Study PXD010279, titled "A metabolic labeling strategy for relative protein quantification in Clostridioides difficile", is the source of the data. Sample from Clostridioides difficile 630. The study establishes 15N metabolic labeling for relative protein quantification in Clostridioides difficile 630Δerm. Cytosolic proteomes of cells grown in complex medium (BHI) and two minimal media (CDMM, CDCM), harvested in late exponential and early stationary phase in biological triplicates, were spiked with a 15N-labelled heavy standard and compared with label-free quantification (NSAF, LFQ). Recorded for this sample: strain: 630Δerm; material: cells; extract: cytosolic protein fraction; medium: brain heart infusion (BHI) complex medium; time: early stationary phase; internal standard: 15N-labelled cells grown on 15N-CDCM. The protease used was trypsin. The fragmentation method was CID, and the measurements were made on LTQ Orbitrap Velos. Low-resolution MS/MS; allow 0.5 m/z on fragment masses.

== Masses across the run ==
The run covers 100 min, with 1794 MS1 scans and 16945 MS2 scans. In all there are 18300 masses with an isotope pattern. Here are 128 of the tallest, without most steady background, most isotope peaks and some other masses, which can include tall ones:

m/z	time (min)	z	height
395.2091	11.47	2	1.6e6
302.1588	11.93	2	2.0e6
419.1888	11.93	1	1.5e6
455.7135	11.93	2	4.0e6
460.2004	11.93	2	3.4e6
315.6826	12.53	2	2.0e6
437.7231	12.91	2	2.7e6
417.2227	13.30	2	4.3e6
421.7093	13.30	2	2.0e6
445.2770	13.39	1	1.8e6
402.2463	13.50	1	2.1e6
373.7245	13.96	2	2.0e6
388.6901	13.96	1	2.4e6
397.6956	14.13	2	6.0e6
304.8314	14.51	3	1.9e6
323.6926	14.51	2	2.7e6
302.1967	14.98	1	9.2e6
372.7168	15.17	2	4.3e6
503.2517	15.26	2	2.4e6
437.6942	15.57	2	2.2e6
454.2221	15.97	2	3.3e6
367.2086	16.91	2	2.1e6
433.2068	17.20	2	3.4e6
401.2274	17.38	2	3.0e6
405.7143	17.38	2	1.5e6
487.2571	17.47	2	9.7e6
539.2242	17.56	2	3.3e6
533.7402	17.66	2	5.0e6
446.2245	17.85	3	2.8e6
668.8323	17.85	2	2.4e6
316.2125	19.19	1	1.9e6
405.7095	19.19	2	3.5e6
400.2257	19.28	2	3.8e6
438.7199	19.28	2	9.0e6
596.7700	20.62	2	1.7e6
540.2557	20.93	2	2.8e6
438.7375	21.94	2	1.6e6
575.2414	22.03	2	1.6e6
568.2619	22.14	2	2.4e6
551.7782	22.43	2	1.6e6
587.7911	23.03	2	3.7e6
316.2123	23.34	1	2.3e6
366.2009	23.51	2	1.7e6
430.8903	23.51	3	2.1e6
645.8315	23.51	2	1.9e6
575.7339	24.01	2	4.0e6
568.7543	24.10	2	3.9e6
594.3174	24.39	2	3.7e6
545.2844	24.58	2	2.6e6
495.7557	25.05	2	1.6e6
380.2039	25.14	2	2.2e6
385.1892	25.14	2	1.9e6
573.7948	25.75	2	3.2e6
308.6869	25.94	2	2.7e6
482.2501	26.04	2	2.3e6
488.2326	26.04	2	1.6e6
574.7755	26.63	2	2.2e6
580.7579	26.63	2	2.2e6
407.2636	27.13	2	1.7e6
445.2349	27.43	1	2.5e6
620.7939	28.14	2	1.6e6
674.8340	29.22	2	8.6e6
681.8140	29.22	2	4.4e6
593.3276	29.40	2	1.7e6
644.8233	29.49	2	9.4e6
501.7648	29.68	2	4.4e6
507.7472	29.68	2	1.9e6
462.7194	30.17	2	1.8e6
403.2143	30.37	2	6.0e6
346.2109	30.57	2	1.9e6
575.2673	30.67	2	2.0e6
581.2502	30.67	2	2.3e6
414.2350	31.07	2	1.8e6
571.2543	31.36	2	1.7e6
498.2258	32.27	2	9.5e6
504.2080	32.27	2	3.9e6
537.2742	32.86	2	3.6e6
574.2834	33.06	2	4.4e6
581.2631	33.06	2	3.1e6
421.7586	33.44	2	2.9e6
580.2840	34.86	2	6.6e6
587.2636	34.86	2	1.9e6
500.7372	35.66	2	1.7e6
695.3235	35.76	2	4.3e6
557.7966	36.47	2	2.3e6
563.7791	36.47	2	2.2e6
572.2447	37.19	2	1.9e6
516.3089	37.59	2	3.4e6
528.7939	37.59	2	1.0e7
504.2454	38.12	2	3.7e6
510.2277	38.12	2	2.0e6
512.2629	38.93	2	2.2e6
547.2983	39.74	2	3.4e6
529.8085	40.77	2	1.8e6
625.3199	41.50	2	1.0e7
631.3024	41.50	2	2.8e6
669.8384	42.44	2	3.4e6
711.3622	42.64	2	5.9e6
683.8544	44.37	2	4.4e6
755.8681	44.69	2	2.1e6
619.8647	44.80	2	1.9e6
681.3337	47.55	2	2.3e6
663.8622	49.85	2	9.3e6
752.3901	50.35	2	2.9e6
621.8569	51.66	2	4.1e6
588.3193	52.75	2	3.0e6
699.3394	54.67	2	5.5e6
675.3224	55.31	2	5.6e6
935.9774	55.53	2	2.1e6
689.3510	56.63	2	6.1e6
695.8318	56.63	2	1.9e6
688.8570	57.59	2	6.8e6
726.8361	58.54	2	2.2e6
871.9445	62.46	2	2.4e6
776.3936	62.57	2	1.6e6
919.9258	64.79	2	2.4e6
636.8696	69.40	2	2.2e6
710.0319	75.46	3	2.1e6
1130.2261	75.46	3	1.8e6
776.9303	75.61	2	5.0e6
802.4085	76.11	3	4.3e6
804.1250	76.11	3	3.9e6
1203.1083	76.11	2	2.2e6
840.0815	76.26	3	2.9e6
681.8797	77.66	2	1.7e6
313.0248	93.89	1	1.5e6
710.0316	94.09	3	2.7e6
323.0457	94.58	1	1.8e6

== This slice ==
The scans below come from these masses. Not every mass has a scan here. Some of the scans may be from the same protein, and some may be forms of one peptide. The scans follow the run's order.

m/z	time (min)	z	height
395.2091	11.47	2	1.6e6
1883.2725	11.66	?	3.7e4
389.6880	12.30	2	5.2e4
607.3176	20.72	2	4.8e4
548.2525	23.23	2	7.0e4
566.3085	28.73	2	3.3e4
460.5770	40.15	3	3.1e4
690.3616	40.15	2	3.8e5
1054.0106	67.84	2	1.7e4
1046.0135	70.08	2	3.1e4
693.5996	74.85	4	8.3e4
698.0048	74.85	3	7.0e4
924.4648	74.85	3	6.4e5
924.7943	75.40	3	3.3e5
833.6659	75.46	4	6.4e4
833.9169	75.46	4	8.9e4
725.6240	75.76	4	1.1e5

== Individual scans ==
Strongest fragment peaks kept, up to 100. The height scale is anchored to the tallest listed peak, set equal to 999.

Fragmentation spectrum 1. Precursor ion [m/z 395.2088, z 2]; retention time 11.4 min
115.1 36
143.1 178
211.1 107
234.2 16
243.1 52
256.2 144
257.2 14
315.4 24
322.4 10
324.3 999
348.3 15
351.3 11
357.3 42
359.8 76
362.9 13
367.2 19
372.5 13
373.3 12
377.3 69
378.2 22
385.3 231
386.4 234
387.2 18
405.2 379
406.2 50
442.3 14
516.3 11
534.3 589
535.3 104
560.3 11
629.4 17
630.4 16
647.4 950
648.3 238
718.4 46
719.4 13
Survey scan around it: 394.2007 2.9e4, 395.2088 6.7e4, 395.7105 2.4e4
Candidate: AALEGNSK
P(correct): 99%
Source protein: Cell wall binding protein cwp2 (cwp2, Q183M5)
Matched peaks:
234.2,y2
348.3,y3
405.2,y4
534.3,y5
647.4,y6
324.3,y6(2+)
718.4,y7
359.8,y7(2+)
143.1,b2
256.2,b3
385.3,b4
315.4,y6-H2O(2+)
115.1,a2
357.3,a4
386.4,prec-H2O(2+)
406.2,y4 iso1
535.3,y5 iso1
648.3,y6 iso1
719.4,y7 iso1

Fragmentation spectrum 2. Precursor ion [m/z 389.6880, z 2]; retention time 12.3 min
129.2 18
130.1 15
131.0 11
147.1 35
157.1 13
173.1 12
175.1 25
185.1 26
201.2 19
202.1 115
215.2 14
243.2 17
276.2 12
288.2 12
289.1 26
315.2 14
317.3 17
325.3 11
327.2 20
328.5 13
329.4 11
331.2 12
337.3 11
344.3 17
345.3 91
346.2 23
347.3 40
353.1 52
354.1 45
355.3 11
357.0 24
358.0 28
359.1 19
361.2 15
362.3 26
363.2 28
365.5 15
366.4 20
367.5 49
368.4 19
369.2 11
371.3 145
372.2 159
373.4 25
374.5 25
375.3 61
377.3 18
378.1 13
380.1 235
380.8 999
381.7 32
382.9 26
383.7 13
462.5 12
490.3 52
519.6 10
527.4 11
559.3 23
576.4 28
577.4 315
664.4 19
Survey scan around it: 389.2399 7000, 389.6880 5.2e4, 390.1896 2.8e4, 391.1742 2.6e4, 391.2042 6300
Candidate: SNSDSLR
P(correct): 99%
Source protein: Acd (acd, Q5S4P9)
Matched peaks:
175.1,y1
375.3,y3
490.3,y4
577.4,y5
202.1,b2
289.1,b3
559.3,y5-H2O
185.1,b2-NH3
576.4,a6
380.8,prec-H2O(2+)

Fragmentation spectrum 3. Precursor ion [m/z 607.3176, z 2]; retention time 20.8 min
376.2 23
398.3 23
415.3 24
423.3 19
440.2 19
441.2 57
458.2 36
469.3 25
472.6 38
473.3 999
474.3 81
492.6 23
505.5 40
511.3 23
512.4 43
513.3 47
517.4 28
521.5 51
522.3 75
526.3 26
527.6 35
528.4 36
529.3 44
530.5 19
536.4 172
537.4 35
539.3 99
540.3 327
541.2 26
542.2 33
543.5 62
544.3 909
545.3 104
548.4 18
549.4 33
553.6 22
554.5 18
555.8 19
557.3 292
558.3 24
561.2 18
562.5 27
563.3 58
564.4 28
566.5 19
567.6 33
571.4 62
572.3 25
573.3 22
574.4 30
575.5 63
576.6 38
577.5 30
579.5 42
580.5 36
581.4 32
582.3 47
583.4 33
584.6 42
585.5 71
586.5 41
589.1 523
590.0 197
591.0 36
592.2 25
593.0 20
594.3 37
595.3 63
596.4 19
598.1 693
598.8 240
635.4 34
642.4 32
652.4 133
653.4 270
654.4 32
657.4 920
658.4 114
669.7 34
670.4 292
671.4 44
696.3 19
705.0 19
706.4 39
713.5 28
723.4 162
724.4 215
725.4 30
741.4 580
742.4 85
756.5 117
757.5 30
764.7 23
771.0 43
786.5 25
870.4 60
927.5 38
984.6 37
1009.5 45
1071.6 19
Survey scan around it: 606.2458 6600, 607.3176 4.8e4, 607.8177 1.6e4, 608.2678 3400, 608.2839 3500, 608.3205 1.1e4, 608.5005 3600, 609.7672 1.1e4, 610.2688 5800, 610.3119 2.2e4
Candidate: AASGGNVIAPSNR
P(correct): 99%
Source protein: Acd (acd, Q5S4P9)
Matched peaks:
376.2,y3
473.3,y4
544.3,y5
657.4,y6
756.5,y7
927.5,y9
984.6,y10
536.4,y11(2+)
458.2,b6
557.3,b7
670.4,b8
741.4,b9
526.3,y5-H2O
440.2,b6-H2O
441.2,b6-NH3
539.3,b7-H2O
540.3,b7-NH3
652.4,b8-H2O
653.4,b8-NH3
723.4,b9-H2O
724.4,b9-NH3
598.1,prec-H2O(2+)
474.3,y4 iso1
541.2,b7-NH3 iso1
545.3,y5 iso1
558.3,b7 iso1
654.4,b8-NH3 iso1
658.4,y6 iso1
671.4,b8 iso1
725.4,b9-NH3 iso1
742.4,b9 iso1
757.5,y7 iso1

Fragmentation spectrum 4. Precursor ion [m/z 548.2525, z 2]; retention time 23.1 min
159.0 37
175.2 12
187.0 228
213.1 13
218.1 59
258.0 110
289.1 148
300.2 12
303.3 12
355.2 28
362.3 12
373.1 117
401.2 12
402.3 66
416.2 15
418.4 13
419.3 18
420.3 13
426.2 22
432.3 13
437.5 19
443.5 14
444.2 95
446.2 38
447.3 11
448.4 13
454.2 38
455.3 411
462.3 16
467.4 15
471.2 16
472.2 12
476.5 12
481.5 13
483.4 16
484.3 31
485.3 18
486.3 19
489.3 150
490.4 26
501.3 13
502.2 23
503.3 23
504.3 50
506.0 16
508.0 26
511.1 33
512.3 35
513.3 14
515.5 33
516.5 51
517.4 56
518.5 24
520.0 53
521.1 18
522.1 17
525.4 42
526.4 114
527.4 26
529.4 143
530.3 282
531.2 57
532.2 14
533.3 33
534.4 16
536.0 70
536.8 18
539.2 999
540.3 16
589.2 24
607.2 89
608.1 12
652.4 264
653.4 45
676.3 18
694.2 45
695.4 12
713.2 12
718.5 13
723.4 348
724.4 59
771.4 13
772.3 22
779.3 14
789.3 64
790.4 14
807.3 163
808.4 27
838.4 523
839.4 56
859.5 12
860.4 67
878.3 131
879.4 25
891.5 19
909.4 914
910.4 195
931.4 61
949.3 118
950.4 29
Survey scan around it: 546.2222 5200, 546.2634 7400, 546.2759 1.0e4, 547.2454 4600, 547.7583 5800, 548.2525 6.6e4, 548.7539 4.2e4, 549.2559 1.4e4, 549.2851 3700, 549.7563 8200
Candidate: GEADAM(+31.99)SIAAK
P(correct): 90%
Source protein: Cell wall binding protein cwp2 (cwp2, Q183M5)
Matched peaks:
218.1,y2
289.1,y3
402.3,y4
489.3,y5
652.4,y6
723.4,y7
838.4,y8
909.4,y9
455.3,y9(2+)
187.0,b2
258.0,b3
373.1,b4
444.2,b5
607.2,b6
694.2,b7
807.3,b8
878.3,b9
949.3,b10
355.2,b4-H2O
426.2,b5-H2O
589.2,b6-H2O
789.3,b8-H2O
860.4,b9-H2O
931.4,b10-H2O
159.0,a2
539.2,prec-H2O(2+)
490.4,y5 iso1
608.1,b6 iso1
653.4,y6 iso1
695.4,b7 iso1
724.4,y7 iso1
790.4,b8-H2O iso1
808.4,b8 iso1
839.4,y8 iso1
879.4,b9 iso1
910.4,y9 iso1
950.4,b10 iso1

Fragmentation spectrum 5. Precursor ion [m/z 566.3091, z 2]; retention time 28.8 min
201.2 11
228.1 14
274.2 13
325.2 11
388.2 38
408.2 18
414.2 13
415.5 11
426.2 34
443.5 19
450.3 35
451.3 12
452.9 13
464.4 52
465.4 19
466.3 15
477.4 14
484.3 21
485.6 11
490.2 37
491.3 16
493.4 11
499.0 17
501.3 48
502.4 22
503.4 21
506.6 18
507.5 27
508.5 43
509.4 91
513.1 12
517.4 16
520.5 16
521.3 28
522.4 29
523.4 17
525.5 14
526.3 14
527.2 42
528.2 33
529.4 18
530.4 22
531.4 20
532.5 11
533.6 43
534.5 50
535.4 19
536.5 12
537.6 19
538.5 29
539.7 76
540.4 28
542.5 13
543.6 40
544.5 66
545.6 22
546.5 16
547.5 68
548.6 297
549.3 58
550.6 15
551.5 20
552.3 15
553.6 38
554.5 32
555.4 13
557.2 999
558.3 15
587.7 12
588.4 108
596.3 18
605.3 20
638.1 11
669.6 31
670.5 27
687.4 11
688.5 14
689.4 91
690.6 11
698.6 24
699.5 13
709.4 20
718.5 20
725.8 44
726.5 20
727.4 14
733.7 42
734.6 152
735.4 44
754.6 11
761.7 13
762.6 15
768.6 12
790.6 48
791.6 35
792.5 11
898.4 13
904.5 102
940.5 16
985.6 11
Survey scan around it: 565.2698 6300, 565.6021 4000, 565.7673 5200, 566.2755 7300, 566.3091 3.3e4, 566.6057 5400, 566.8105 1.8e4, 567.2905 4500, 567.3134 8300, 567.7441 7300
Candidate: QVNTTSLNVR
P(correct): 99%
Source protein: Acd (acd, Q5S4P9)
Matched peaks:
388.2,y3
501.3,y4
588.4,y5
689.4,y6
790.6,y7
904.5,y8
484.3,y4-NH3
426.2,b4-NH3
527.2,b5-NH3
557.2,prec-H2O(2+)
690.6,y6 iso1

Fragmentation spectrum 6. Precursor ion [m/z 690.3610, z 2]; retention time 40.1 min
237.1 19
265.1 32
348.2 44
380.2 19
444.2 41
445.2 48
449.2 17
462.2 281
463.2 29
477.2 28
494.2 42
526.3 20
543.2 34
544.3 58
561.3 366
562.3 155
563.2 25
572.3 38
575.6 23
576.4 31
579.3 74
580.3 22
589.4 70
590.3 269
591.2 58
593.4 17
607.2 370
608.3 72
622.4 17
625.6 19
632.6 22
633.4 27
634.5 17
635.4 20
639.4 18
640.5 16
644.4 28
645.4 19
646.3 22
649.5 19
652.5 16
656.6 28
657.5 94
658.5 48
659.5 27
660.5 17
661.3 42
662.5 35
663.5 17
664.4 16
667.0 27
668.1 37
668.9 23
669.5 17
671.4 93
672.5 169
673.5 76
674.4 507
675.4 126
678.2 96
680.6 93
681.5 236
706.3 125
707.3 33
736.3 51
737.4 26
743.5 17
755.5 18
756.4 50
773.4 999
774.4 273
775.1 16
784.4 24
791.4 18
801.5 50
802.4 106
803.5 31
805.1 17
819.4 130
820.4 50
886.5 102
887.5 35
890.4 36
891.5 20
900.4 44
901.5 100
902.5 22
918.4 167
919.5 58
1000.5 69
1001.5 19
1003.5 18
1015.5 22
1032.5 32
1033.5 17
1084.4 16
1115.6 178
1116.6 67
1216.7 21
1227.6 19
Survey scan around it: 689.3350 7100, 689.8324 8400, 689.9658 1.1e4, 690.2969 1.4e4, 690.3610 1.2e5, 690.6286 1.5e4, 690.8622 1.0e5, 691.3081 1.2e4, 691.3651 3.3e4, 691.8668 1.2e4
Candidate: YTDNIVIVNSNK
P(correct): 99%
Source protein: Cell wall binding protein cwp2 (cwp2, Q183M5)
Matched peaks:
348.2,y3
462.2,y4
561.3,y5
674.4,y6
773.4,y7
886.5,y8
1000.5,y9
1115.6,y10
1216.7,y11
265.1,b2
494.2,b4
607.2,b5
706.3,b6
819.4,b7
918.4,b8
1032.5,b9
444.2,y4-H2O
445.2,y4-NH3
543.2,y5-H2O
544.3,y5-NH3
756.4,y7-NH3
477.2,b4-NH3
589.4,b5-H2O
590.3,b5-NH3
802.4,b7-NH3
900.4,b8-H2O
901.5,b8-NH3
1015.5,b9-NH3
579.3,a5
890.4,a8
681.5,prec-H2O(2+)
463.2,y4 iso1
562.3,y5 iso1
591.2,b5-NH3 iso1
608.3,b5 iso1
675.4,y6 iso1
707.3,b6 iso1
774.4,y7 iso1
803.5,b7-NH3 iso1
820.4,b7 iso1
887.5,y8 iso1
902.5,b8-NH3 iso1
919.5,b8 iso1
1001.5,y9 iso1
1033.5,b9 iso1
1116.6,y10 iso1

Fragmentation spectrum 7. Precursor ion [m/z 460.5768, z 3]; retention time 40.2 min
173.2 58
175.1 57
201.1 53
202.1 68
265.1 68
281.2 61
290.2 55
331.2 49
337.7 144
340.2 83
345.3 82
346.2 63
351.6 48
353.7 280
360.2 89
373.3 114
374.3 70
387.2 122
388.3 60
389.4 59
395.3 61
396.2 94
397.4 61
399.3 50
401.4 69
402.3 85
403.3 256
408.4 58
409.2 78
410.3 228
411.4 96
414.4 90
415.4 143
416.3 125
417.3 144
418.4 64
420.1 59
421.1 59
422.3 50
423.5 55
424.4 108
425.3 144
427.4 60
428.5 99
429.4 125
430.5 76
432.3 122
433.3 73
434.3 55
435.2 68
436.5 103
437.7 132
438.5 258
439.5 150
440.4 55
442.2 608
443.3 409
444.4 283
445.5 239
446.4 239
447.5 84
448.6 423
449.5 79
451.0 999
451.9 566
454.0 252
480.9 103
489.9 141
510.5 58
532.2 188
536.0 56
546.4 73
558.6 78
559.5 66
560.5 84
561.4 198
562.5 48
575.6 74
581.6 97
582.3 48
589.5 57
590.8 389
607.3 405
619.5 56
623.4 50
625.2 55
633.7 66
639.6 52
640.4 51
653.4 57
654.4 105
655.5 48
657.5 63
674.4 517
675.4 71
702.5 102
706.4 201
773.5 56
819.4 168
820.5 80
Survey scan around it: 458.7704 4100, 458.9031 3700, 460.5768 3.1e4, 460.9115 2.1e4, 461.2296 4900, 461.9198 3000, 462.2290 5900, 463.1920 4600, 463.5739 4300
Same neutral mass as scan 6, in a different charge state and at about the same time. The peaks in common include that scan's b2, b5, b6, b7, y5, y6 and y7.
Candidate: YTDNIVIVNSNK
P(correct): 90%
Source protein: Cell wall binding protein cwp2 (cwp2, Q183M5)
Matched peaks:
561.4,y5
674.4,y6
337.7,y6(2+)
773.5,y7
387.2,y7(2+)
265.1,b2
607.3,b5
706.4,b6
353.7,b6(2+)
819.4,b7
410.3,b7(2+)
560.5,b10(2+)
331.2,y3-NH3
451.0,b8-H2O(2+)
562.5,y5 iso1
675.4,y6 iso1
820.5,b7 iso1

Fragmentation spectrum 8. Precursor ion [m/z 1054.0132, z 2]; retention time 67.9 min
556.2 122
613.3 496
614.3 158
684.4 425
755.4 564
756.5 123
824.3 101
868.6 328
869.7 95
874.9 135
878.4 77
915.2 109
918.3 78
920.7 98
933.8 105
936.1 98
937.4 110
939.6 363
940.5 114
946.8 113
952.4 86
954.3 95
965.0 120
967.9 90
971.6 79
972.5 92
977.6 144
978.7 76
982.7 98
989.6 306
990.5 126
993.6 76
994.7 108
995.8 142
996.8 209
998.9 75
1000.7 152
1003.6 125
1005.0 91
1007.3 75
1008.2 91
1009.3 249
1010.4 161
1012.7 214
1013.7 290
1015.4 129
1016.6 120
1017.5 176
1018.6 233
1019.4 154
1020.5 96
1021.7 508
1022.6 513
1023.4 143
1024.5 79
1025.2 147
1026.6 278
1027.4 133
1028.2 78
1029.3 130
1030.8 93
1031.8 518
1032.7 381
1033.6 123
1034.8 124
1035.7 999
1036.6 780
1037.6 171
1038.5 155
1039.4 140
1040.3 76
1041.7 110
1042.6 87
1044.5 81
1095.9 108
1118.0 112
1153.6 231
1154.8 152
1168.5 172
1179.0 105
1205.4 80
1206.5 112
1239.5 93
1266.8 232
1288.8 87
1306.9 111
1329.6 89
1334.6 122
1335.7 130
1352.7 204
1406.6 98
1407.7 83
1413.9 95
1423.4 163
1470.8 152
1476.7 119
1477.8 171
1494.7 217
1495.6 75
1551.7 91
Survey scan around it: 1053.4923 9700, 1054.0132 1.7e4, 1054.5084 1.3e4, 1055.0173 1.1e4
Candidate: DGYGNNGM(+31.99)LVDALAAGPLAAGK
P(correct): 35%
Source protein: Cell wall binding protein cwp2 (cwp2, Q183M5), if the peptide is right
Matched peaks:
613.3,y7
684.4,y8
755.4,y9
868.6,y10
939.6,y11
1153.6,y13
1266.8,y14
996.8,y21(2+)
954.3,b9
1168.5,b11
1239.5,b12
1352.7,b13
1494.7,b15
1551.7,b16
824.3,b8-NH3
937.4,b9-NH3
1334.6,b13-H2O
1406.6,b14-NH3
1476.7,b15-H2O
614.3,y7 iso1
756.5,y9 iso1
869.7,y10 iso1
940.5,y11 iso1
1154.8,y13 iso1
1407.7,b14-NH3 iso1
1495.6,b15 iso1

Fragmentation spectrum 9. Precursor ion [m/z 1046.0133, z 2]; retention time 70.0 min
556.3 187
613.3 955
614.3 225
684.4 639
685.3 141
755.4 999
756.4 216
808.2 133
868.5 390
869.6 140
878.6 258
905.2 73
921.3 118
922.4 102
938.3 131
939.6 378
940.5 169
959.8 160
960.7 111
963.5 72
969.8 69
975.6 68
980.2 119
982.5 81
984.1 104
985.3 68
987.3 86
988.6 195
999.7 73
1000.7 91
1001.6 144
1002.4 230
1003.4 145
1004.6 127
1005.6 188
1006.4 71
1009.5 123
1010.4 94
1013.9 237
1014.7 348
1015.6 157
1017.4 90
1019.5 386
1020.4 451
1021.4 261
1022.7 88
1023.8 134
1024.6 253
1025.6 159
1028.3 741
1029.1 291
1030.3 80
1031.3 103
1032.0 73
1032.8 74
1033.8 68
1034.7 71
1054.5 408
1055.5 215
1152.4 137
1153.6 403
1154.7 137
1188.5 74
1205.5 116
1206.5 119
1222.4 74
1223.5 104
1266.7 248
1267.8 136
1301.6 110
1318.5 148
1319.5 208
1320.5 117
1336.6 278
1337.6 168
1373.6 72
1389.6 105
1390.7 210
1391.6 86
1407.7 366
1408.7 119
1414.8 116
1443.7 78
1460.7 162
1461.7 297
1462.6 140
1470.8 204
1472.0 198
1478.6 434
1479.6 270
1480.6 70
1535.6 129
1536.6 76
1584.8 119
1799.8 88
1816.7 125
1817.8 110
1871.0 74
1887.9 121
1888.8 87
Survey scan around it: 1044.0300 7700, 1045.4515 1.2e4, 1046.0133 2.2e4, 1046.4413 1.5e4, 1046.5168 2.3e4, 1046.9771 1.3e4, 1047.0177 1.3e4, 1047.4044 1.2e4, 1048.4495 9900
Candidate: DGYGNNGM(+15.99)LVDALAAGPLAAGK
P(correct): 99%
Source protein: Cell wall binding protein cwp2 (cwp2, Q183M5)
Matched peaks:
556.3,y6
613.3,y7
684.4,y8
755.4,y9
868.5,y10
939.6,y11
1054.5,y12
1153.6,y13
1266.7,y14
1470.8,y16
1584.8,y17
878.6,y19(2+)
988.6,y21(2+)
938.3,b9
1152.4,b11
1223.5,b12
1336.6,b13
1407.7,b14
1478.6,b15
1535.6,b16
1816.7,b19
1887.9,b20
808.2,b8-NH3
921.3,b9-NH3
1019.5,b10-H2O
1020.4,b10-NH3
1205.5,b12-H2O
1206.5,b12-NH3
1318.5,b13-H2O
1319.5,b13-NH3
1389.6,b14-H2O
1460.7,b15-H2O
1461.7,b15-NH3
1799.8,b19-NH3
1009.5,a10
614.3,y7 iso1
685.3,y8 iso1
756.4,y9 iso1
869.6,y10 iso1
940.5,y11 iso1
1021.4,b10-NH3 iso1
1055.5,y12 iso1
1154.7,y13 iso1
1267.8,y14 iso1
1320.5,b13-NH3 iso1
1337.6,b13 iso1
1408.7,b14 iso1
1462.6,b15-NH3 iso1
1472.0,y16 iso1
1479.6,b15 iso1
1536.6,b16 iso1
1817.8,b19 iso1
1888.8,b20 iso1

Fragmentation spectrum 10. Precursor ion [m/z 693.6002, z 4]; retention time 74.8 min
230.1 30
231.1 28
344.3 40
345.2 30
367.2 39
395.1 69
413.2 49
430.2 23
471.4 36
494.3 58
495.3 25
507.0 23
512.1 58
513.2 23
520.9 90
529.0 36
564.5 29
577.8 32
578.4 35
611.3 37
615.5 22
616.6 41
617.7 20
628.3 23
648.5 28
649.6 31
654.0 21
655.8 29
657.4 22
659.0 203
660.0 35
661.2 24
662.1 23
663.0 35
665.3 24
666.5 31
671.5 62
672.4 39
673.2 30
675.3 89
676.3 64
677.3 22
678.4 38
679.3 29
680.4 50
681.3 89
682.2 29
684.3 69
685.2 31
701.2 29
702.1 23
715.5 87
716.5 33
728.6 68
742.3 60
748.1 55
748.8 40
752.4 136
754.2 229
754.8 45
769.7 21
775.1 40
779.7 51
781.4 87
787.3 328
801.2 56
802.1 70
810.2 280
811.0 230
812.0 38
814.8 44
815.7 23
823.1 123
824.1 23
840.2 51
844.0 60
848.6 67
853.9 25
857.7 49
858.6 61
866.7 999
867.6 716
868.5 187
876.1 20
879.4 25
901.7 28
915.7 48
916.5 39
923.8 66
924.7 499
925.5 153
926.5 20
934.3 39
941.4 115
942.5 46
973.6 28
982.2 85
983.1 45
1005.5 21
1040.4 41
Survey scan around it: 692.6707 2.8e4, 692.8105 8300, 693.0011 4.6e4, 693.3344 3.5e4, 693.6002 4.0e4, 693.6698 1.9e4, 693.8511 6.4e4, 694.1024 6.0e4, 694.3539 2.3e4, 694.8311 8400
Candidate: EIGIVGGSNNVSSQIENQLADIDKDR
P(correct): 90%
Source protein: Cell wall binding protein cwp2 (cwp2, Q183M5)
Matched peaks:
659.0,y11(2+)
715.5,y12(2+)
823.1,y14(2+)
866.7,y15(2+)
754.2,y21(3+)
787.3,y22(3+)
413.2,b4
941.4,b10
520.9,b11(2+)
942.5,b10 iso1

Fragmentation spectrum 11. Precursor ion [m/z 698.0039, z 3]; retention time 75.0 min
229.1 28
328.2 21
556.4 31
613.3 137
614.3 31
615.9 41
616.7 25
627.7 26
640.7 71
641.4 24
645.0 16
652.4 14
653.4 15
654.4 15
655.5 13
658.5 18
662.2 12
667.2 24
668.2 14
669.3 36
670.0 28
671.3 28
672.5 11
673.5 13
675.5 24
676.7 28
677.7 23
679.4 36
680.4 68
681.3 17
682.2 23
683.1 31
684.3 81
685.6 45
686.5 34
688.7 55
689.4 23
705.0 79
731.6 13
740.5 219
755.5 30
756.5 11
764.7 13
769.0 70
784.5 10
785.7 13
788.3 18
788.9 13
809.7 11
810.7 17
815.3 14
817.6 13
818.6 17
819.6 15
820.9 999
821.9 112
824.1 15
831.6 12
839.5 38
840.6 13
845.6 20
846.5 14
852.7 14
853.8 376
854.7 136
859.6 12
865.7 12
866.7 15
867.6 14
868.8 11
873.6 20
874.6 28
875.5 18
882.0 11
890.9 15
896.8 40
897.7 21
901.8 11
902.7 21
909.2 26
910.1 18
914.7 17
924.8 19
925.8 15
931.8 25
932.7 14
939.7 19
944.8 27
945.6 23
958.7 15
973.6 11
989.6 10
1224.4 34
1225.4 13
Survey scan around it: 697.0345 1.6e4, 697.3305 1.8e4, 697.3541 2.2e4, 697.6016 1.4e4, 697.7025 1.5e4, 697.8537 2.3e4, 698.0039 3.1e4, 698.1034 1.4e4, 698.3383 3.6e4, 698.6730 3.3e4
Against scan 9, the neutral mass is about 0.98 Da heavier. The peaks in common include that scan's y6, y7, y8 and y9.
Candidate: DGYGNN(+0.98)GM(+15.99)LVDALAAGPLAAGK
P(correct): 70%
Other candidates: DGYGN(+0.98)NGM(+15.99)LVDALAAGPLAAGK - 15%
The doubt is over which residue is modified.
Source protein: Cell wall binding protein cwp2 (cwp2, Q183M5)
Matched peaks for the first candidate:
556.4,y6
613.3,y7
684.3,y8
755.5,y9
679.4,b7
1224.4,b12
669.3,b13(2+)
705.0,b14(2+)
740.5,b15(2+)
769.0,b16(2+)
328.2,y4-H2O
614.3,y7 iso1
756.5,y9 iso1
1225.4,b12 iso1

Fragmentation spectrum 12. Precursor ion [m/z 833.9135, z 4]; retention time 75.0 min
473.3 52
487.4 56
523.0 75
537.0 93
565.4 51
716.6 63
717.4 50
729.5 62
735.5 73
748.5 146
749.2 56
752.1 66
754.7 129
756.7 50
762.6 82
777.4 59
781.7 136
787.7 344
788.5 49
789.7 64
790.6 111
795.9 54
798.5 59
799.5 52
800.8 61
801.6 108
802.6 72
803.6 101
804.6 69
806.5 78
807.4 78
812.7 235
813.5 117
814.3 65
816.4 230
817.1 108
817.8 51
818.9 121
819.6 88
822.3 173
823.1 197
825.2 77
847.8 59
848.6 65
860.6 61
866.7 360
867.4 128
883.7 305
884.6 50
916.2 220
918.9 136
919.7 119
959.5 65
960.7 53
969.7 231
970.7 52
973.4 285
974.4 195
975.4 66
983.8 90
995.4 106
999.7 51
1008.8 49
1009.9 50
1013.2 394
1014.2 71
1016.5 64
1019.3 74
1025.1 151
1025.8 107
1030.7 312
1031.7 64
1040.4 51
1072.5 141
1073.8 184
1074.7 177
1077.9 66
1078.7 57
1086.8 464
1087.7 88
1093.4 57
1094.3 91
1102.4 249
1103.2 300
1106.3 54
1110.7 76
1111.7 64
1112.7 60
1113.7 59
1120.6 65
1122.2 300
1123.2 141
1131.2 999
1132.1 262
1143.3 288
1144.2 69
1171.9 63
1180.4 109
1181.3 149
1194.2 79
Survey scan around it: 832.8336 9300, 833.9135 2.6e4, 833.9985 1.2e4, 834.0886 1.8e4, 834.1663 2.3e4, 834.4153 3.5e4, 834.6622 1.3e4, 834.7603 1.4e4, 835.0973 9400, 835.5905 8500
Candidate: LM(+15.99)DGKEIGIVGGSNN(+0.98)VSSQIENQLADIDKDR
P(correct): 25%
Other candidates: LM(+15.99)DGKEIGIVGGSN(+0.98)NVSSQIENQLADIDKDR - 25%; LM(+15.99)DGKEIGIVGGSNNVSSQIEN(+0.98)QLADIDKDR - 15%; LM(+15.99)DGKEIGIVGGSNNVSSQIENQ(+0.98)LADIDKDR - 10%
The doubt is over which residue is modified.
Source protein: Cell wall binding protein cwp2 (cwp2, Q183M5), if the peptide is right
Matched peaks for the first candidate:
823.1,y14(2+)
866.7,y15(2+)
916.2,y16(2+)
1030.7,y18(2+)
1131.2,y21(2+)
754.7,y21(3+)
787.7,y22(3+)
1025.1,y29(3+)
803.6,b7
1072.5,b10
537.0,b10(2+)
801.6,b16(2+)
973.4,b9 or y17(2+)

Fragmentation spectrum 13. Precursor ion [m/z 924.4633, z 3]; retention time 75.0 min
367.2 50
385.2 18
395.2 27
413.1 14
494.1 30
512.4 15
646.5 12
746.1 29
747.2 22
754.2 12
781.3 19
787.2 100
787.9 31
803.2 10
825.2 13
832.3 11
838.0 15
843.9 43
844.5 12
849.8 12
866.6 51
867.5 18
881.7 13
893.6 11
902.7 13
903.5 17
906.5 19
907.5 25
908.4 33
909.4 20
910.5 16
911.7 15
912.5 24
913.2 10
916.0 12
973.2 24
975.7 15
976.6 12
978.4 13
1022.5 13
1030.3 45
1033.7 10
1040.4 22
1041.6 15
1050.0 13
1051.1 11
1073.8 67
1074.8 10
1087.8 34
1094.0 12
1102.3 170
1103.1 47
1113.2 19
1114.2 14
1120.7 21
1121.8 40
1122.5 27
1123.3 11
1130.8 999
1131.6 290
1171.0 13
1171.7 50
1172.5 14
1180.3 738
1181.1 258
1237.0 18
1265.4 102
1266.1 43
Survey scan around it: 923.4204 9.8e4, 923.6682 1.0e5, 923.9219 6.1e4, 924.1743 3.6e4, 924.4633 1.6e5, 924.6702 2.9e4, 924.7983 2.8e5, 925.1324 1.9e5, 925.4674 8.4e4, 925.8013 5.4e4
Candidate: EIGIVGGSNNVSSQIENQLADIDKDR
P(correct): 90%
Source protein: Cell wall binding protein cwp2 (cwp2, Q183M5)
Matched peaks:
866.6,y15(2+)
973.2,y17(2+)
1030.3,y18(2+)
1102.3,y20(2+)
1130.8,y21(2+)
1180.3,y22(2+)
787.2,y22(3+)
1265.4,y24(2+)
843.9,y24(3+)
1040.4,b11
395.2,b4-H2O
494.1,b5-H2O

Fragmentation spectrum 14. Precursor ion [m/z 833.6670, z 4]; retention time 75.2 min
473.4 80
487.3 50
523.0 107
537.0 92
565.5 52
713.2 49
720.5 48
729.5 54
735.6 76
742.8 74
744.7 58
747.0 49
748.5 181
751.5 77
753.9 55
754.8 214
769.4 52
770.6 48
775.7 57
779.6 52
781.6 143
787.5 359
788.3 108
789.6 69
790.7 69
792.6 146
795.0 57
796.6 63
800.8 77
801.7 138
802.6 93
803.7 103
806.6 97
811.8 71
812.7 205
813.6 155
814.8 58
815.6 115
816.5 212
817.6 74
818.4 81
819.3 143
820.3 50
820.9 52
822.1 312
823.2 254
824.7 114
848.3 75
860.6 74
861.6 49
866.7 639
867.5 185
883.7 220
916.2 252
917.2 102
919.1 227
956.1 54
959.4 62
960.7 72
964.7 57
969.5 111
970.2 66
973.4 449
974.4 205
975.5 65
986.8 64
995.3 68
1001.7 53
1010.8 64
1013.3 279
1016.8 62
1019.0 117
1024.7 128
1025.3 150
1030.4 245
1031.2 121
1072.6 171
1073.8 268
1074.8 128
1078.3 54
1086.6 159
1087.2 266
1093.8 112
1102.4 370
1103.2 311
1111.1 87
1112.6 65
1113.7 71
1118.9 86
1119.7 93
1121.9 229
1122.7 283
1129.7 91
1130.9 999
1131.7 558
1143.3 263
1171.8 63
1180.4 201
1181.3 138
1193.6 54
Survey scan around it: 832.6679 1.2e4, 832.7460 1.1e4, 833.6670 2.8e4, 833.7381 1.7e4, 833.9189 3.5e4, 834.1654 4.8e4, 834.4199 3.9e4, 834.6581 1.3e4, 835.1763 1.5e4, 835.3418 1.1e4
Compared with scan 13, this peptide measures about 560.27 Da heavier. Shared peaks include that scan's y15(2+), y18(2+), y20(2+), y21(2+), y22(2+) and y22(3+).
Candidate: LM(+15.99)DGKEIGIVGGSNNVSSQIENQLADIDKDR
P(correct): 90%
Source protein: Cell wall binding protein cwp2 (cwp2, Q183M5)
Matched peaks:
866.7,y15(2+)
916.2,y16(2+)
1030.4,y18(2+)
1102.4,y20(2+)
1130.9,y21(2+)
1180.4,y22(2+)
787.5,y22(3+)
1072.6,b10
537.0,b10(2+)
1129.7,b11
751.5,b15(2+)
1112.6,b11-NH3
973.4,b9 or y17(2+)

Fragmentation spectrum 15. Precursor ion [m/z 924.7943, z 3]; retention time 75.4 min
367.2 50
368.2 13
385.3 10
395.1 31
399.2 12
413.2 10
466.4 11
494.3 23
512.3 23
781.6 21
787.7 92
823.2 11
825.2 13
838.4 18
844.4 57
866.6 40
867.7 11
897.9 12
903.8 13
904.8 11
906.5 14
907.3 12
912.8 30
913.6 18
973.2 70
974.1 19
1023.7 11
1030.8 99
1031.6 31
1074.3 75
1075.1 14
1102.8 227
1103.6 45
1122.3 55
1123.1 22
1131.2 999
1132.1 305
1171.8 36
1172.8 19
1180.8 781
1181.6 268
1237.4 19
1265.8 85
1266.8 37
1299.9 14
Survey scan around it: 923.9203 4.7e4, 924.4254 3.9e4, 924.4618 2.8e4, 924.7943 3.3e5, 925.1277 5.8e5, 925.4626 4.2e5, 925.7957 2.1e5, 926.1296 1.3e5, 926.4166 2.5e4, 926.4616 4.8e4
Candidate: EIGIVGGSN(+0.98)NVSSQIENQLADIDKDR
P(correct): 35%
Other candidates: EIGIVGGSNN(+0.98)VSSQIENQLADIDKDR - 25%; EIGIVGGSNNVSSQIEN(+0.98)QLADIDKDR - 20%
The doubt is over which residue is modified.
Source protein: Cell wall binding protein cwp2 (cwp2, Q183M5), if the peptide is right
Matched peaks for the first candidate:
866.6,y15(2+)
973.2,y17(2+)
1030.8,y18(2+)
1074.3,y19(2+)
1102.8,y20(2+)
1131.2,y21(2+)
1180.8,y22(2+)
787.7,y22(3+)
1265.8,y24(2+)
844.4,y24(3+)
512.3,b5
1122.3,y21-H2O(2+)
1171.8,y22-H2O(2+)
395.1,b4-H2O
494.3,b5-H2O

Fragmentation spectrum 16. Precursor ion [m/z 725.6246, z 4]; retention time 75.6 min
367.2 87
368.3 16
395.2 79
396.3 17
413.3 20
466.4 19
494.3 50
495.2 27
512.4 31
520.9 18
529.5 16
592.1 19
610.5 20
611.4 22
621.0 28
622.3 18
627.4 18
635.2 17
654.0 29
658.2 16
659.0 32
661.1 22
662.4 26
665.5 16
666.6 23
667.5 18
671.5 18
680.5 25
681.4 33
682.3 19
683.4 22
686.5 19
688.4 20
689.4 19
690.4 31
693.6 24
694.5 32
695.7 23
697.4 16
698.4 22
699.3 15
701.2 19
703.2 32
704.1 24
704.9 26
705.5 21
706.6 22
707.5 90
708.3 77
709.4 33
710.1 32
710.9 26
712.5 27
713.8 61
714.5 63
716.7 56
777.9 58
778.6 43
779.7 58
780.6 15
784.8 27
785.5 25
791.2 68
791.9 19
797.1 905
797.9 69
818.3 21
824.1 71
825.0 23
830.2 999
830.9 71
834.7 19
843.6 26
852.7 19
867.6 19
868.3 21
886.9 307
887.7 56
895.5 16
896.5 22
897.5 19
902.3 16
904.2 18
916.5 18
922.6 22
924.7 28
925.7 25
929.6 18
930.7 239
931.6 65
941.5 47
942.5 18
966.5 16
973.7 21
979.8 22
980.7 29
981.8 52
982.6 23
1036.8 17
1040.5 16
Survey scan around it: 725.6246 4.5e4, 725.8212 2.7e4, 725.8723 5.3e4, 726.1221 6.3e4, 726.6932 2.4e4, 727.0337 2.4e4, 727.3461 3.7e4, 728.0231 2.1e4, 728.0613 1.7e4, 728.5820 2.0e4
Relative to scan 10, this peptide measures about 128.10 Da heavier. The peaks in common include that scan's b4 and b10. Shifted by that mass, divided by the ion's charge: scan 10's y15(2+) to 930.7 (y16(2+) here), y21(3+) to 797.1 (y22(3+) here), y22(3+) to 830.2 (y23(3+) here).
Candidate: EIGIVGGSNNVSSQIENQLADIDKDRK
P(correct): 95%
Source protein: Cell wall binding protein cwp2 (cwp2, Q183M5)
Matched peaks:
930.7,y16(2+)
797.1,y22(3+)
830.2,y23(3+)
413.3,b4
512.4,b5
941.5,b10
886.9,y15(2+) or y25(3+)
942.5,b10 iso1

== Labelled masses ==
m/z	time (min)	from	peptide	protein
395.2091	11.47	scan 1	AALEGNSK	cwp2
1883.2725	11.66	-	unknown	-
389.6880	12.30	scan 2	SNSDSLR	acd
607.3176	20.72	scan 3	AASGGNVIAPSNR	acd
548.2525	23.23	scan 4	GEADAM(+31.99)SIAAK	cwp2
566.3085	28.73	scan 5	QVNTTSLNVR	acd
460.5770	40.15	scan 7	YTDNIVIVNSNK	cwp2
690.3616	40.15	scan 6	YTDNIVIVNSNK	cwp2
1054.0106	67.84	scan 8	DGYGNNGM(+31.99)LVDALAAGPLAAGK (only a guess)	cwp2, if the peptide is right
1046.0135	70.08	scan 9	DGYGNNGM(+15.99)LVDALAAGPLAAGK	cwp2
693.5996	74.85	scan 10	EIGIVGGSNNVSSQIENQLADIDKDR	cwp2
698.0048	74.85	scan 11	DGYGNN(+0.98)GM(+15.99)LVDALAAGPLAAGK (site uncertain)	cwp2
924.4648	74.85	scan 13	EIGIVGGSNNVSSQIENQLADIDKDR	cwp2
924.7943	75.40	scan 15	EIGIVGGSN(+0.98)NVSSQIENQLADIDKDR (only a guess)	cwp2, if the peptide is right
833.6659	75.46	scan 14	LM(+15.99)DGKEIGIVGGSNNVSSQIENQLADIDKDR	cwp2
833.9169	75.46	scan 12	LM(+15.99)DGKEIGIVGGSNN(+0.98)VSSQIENQLADIDKDR (only a guess)	cwp2, if the peptide is right
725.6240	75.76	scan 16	EIGIVGGSNNVSSQIENQLADIDKDRK	cwp2

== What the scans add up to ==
- Scans 1, 4, 6, 7, 9, 10, 11, 13, 14 and 16: 7 peptides of Cell wall binding protein cwp2 (cwp2, Q183M5). These scans cover residues 315-322, 344-355, 457-467, 490-521 and 553-574 of its 623 residues. Scans 8, 12 and 15 may belong here too.
- Scans 2, 3 and 5: 3 peptides of Acd (acd, Q5S4P9). These scans cover residues 86-92, 168-177 and 362-374 of its 607 residues.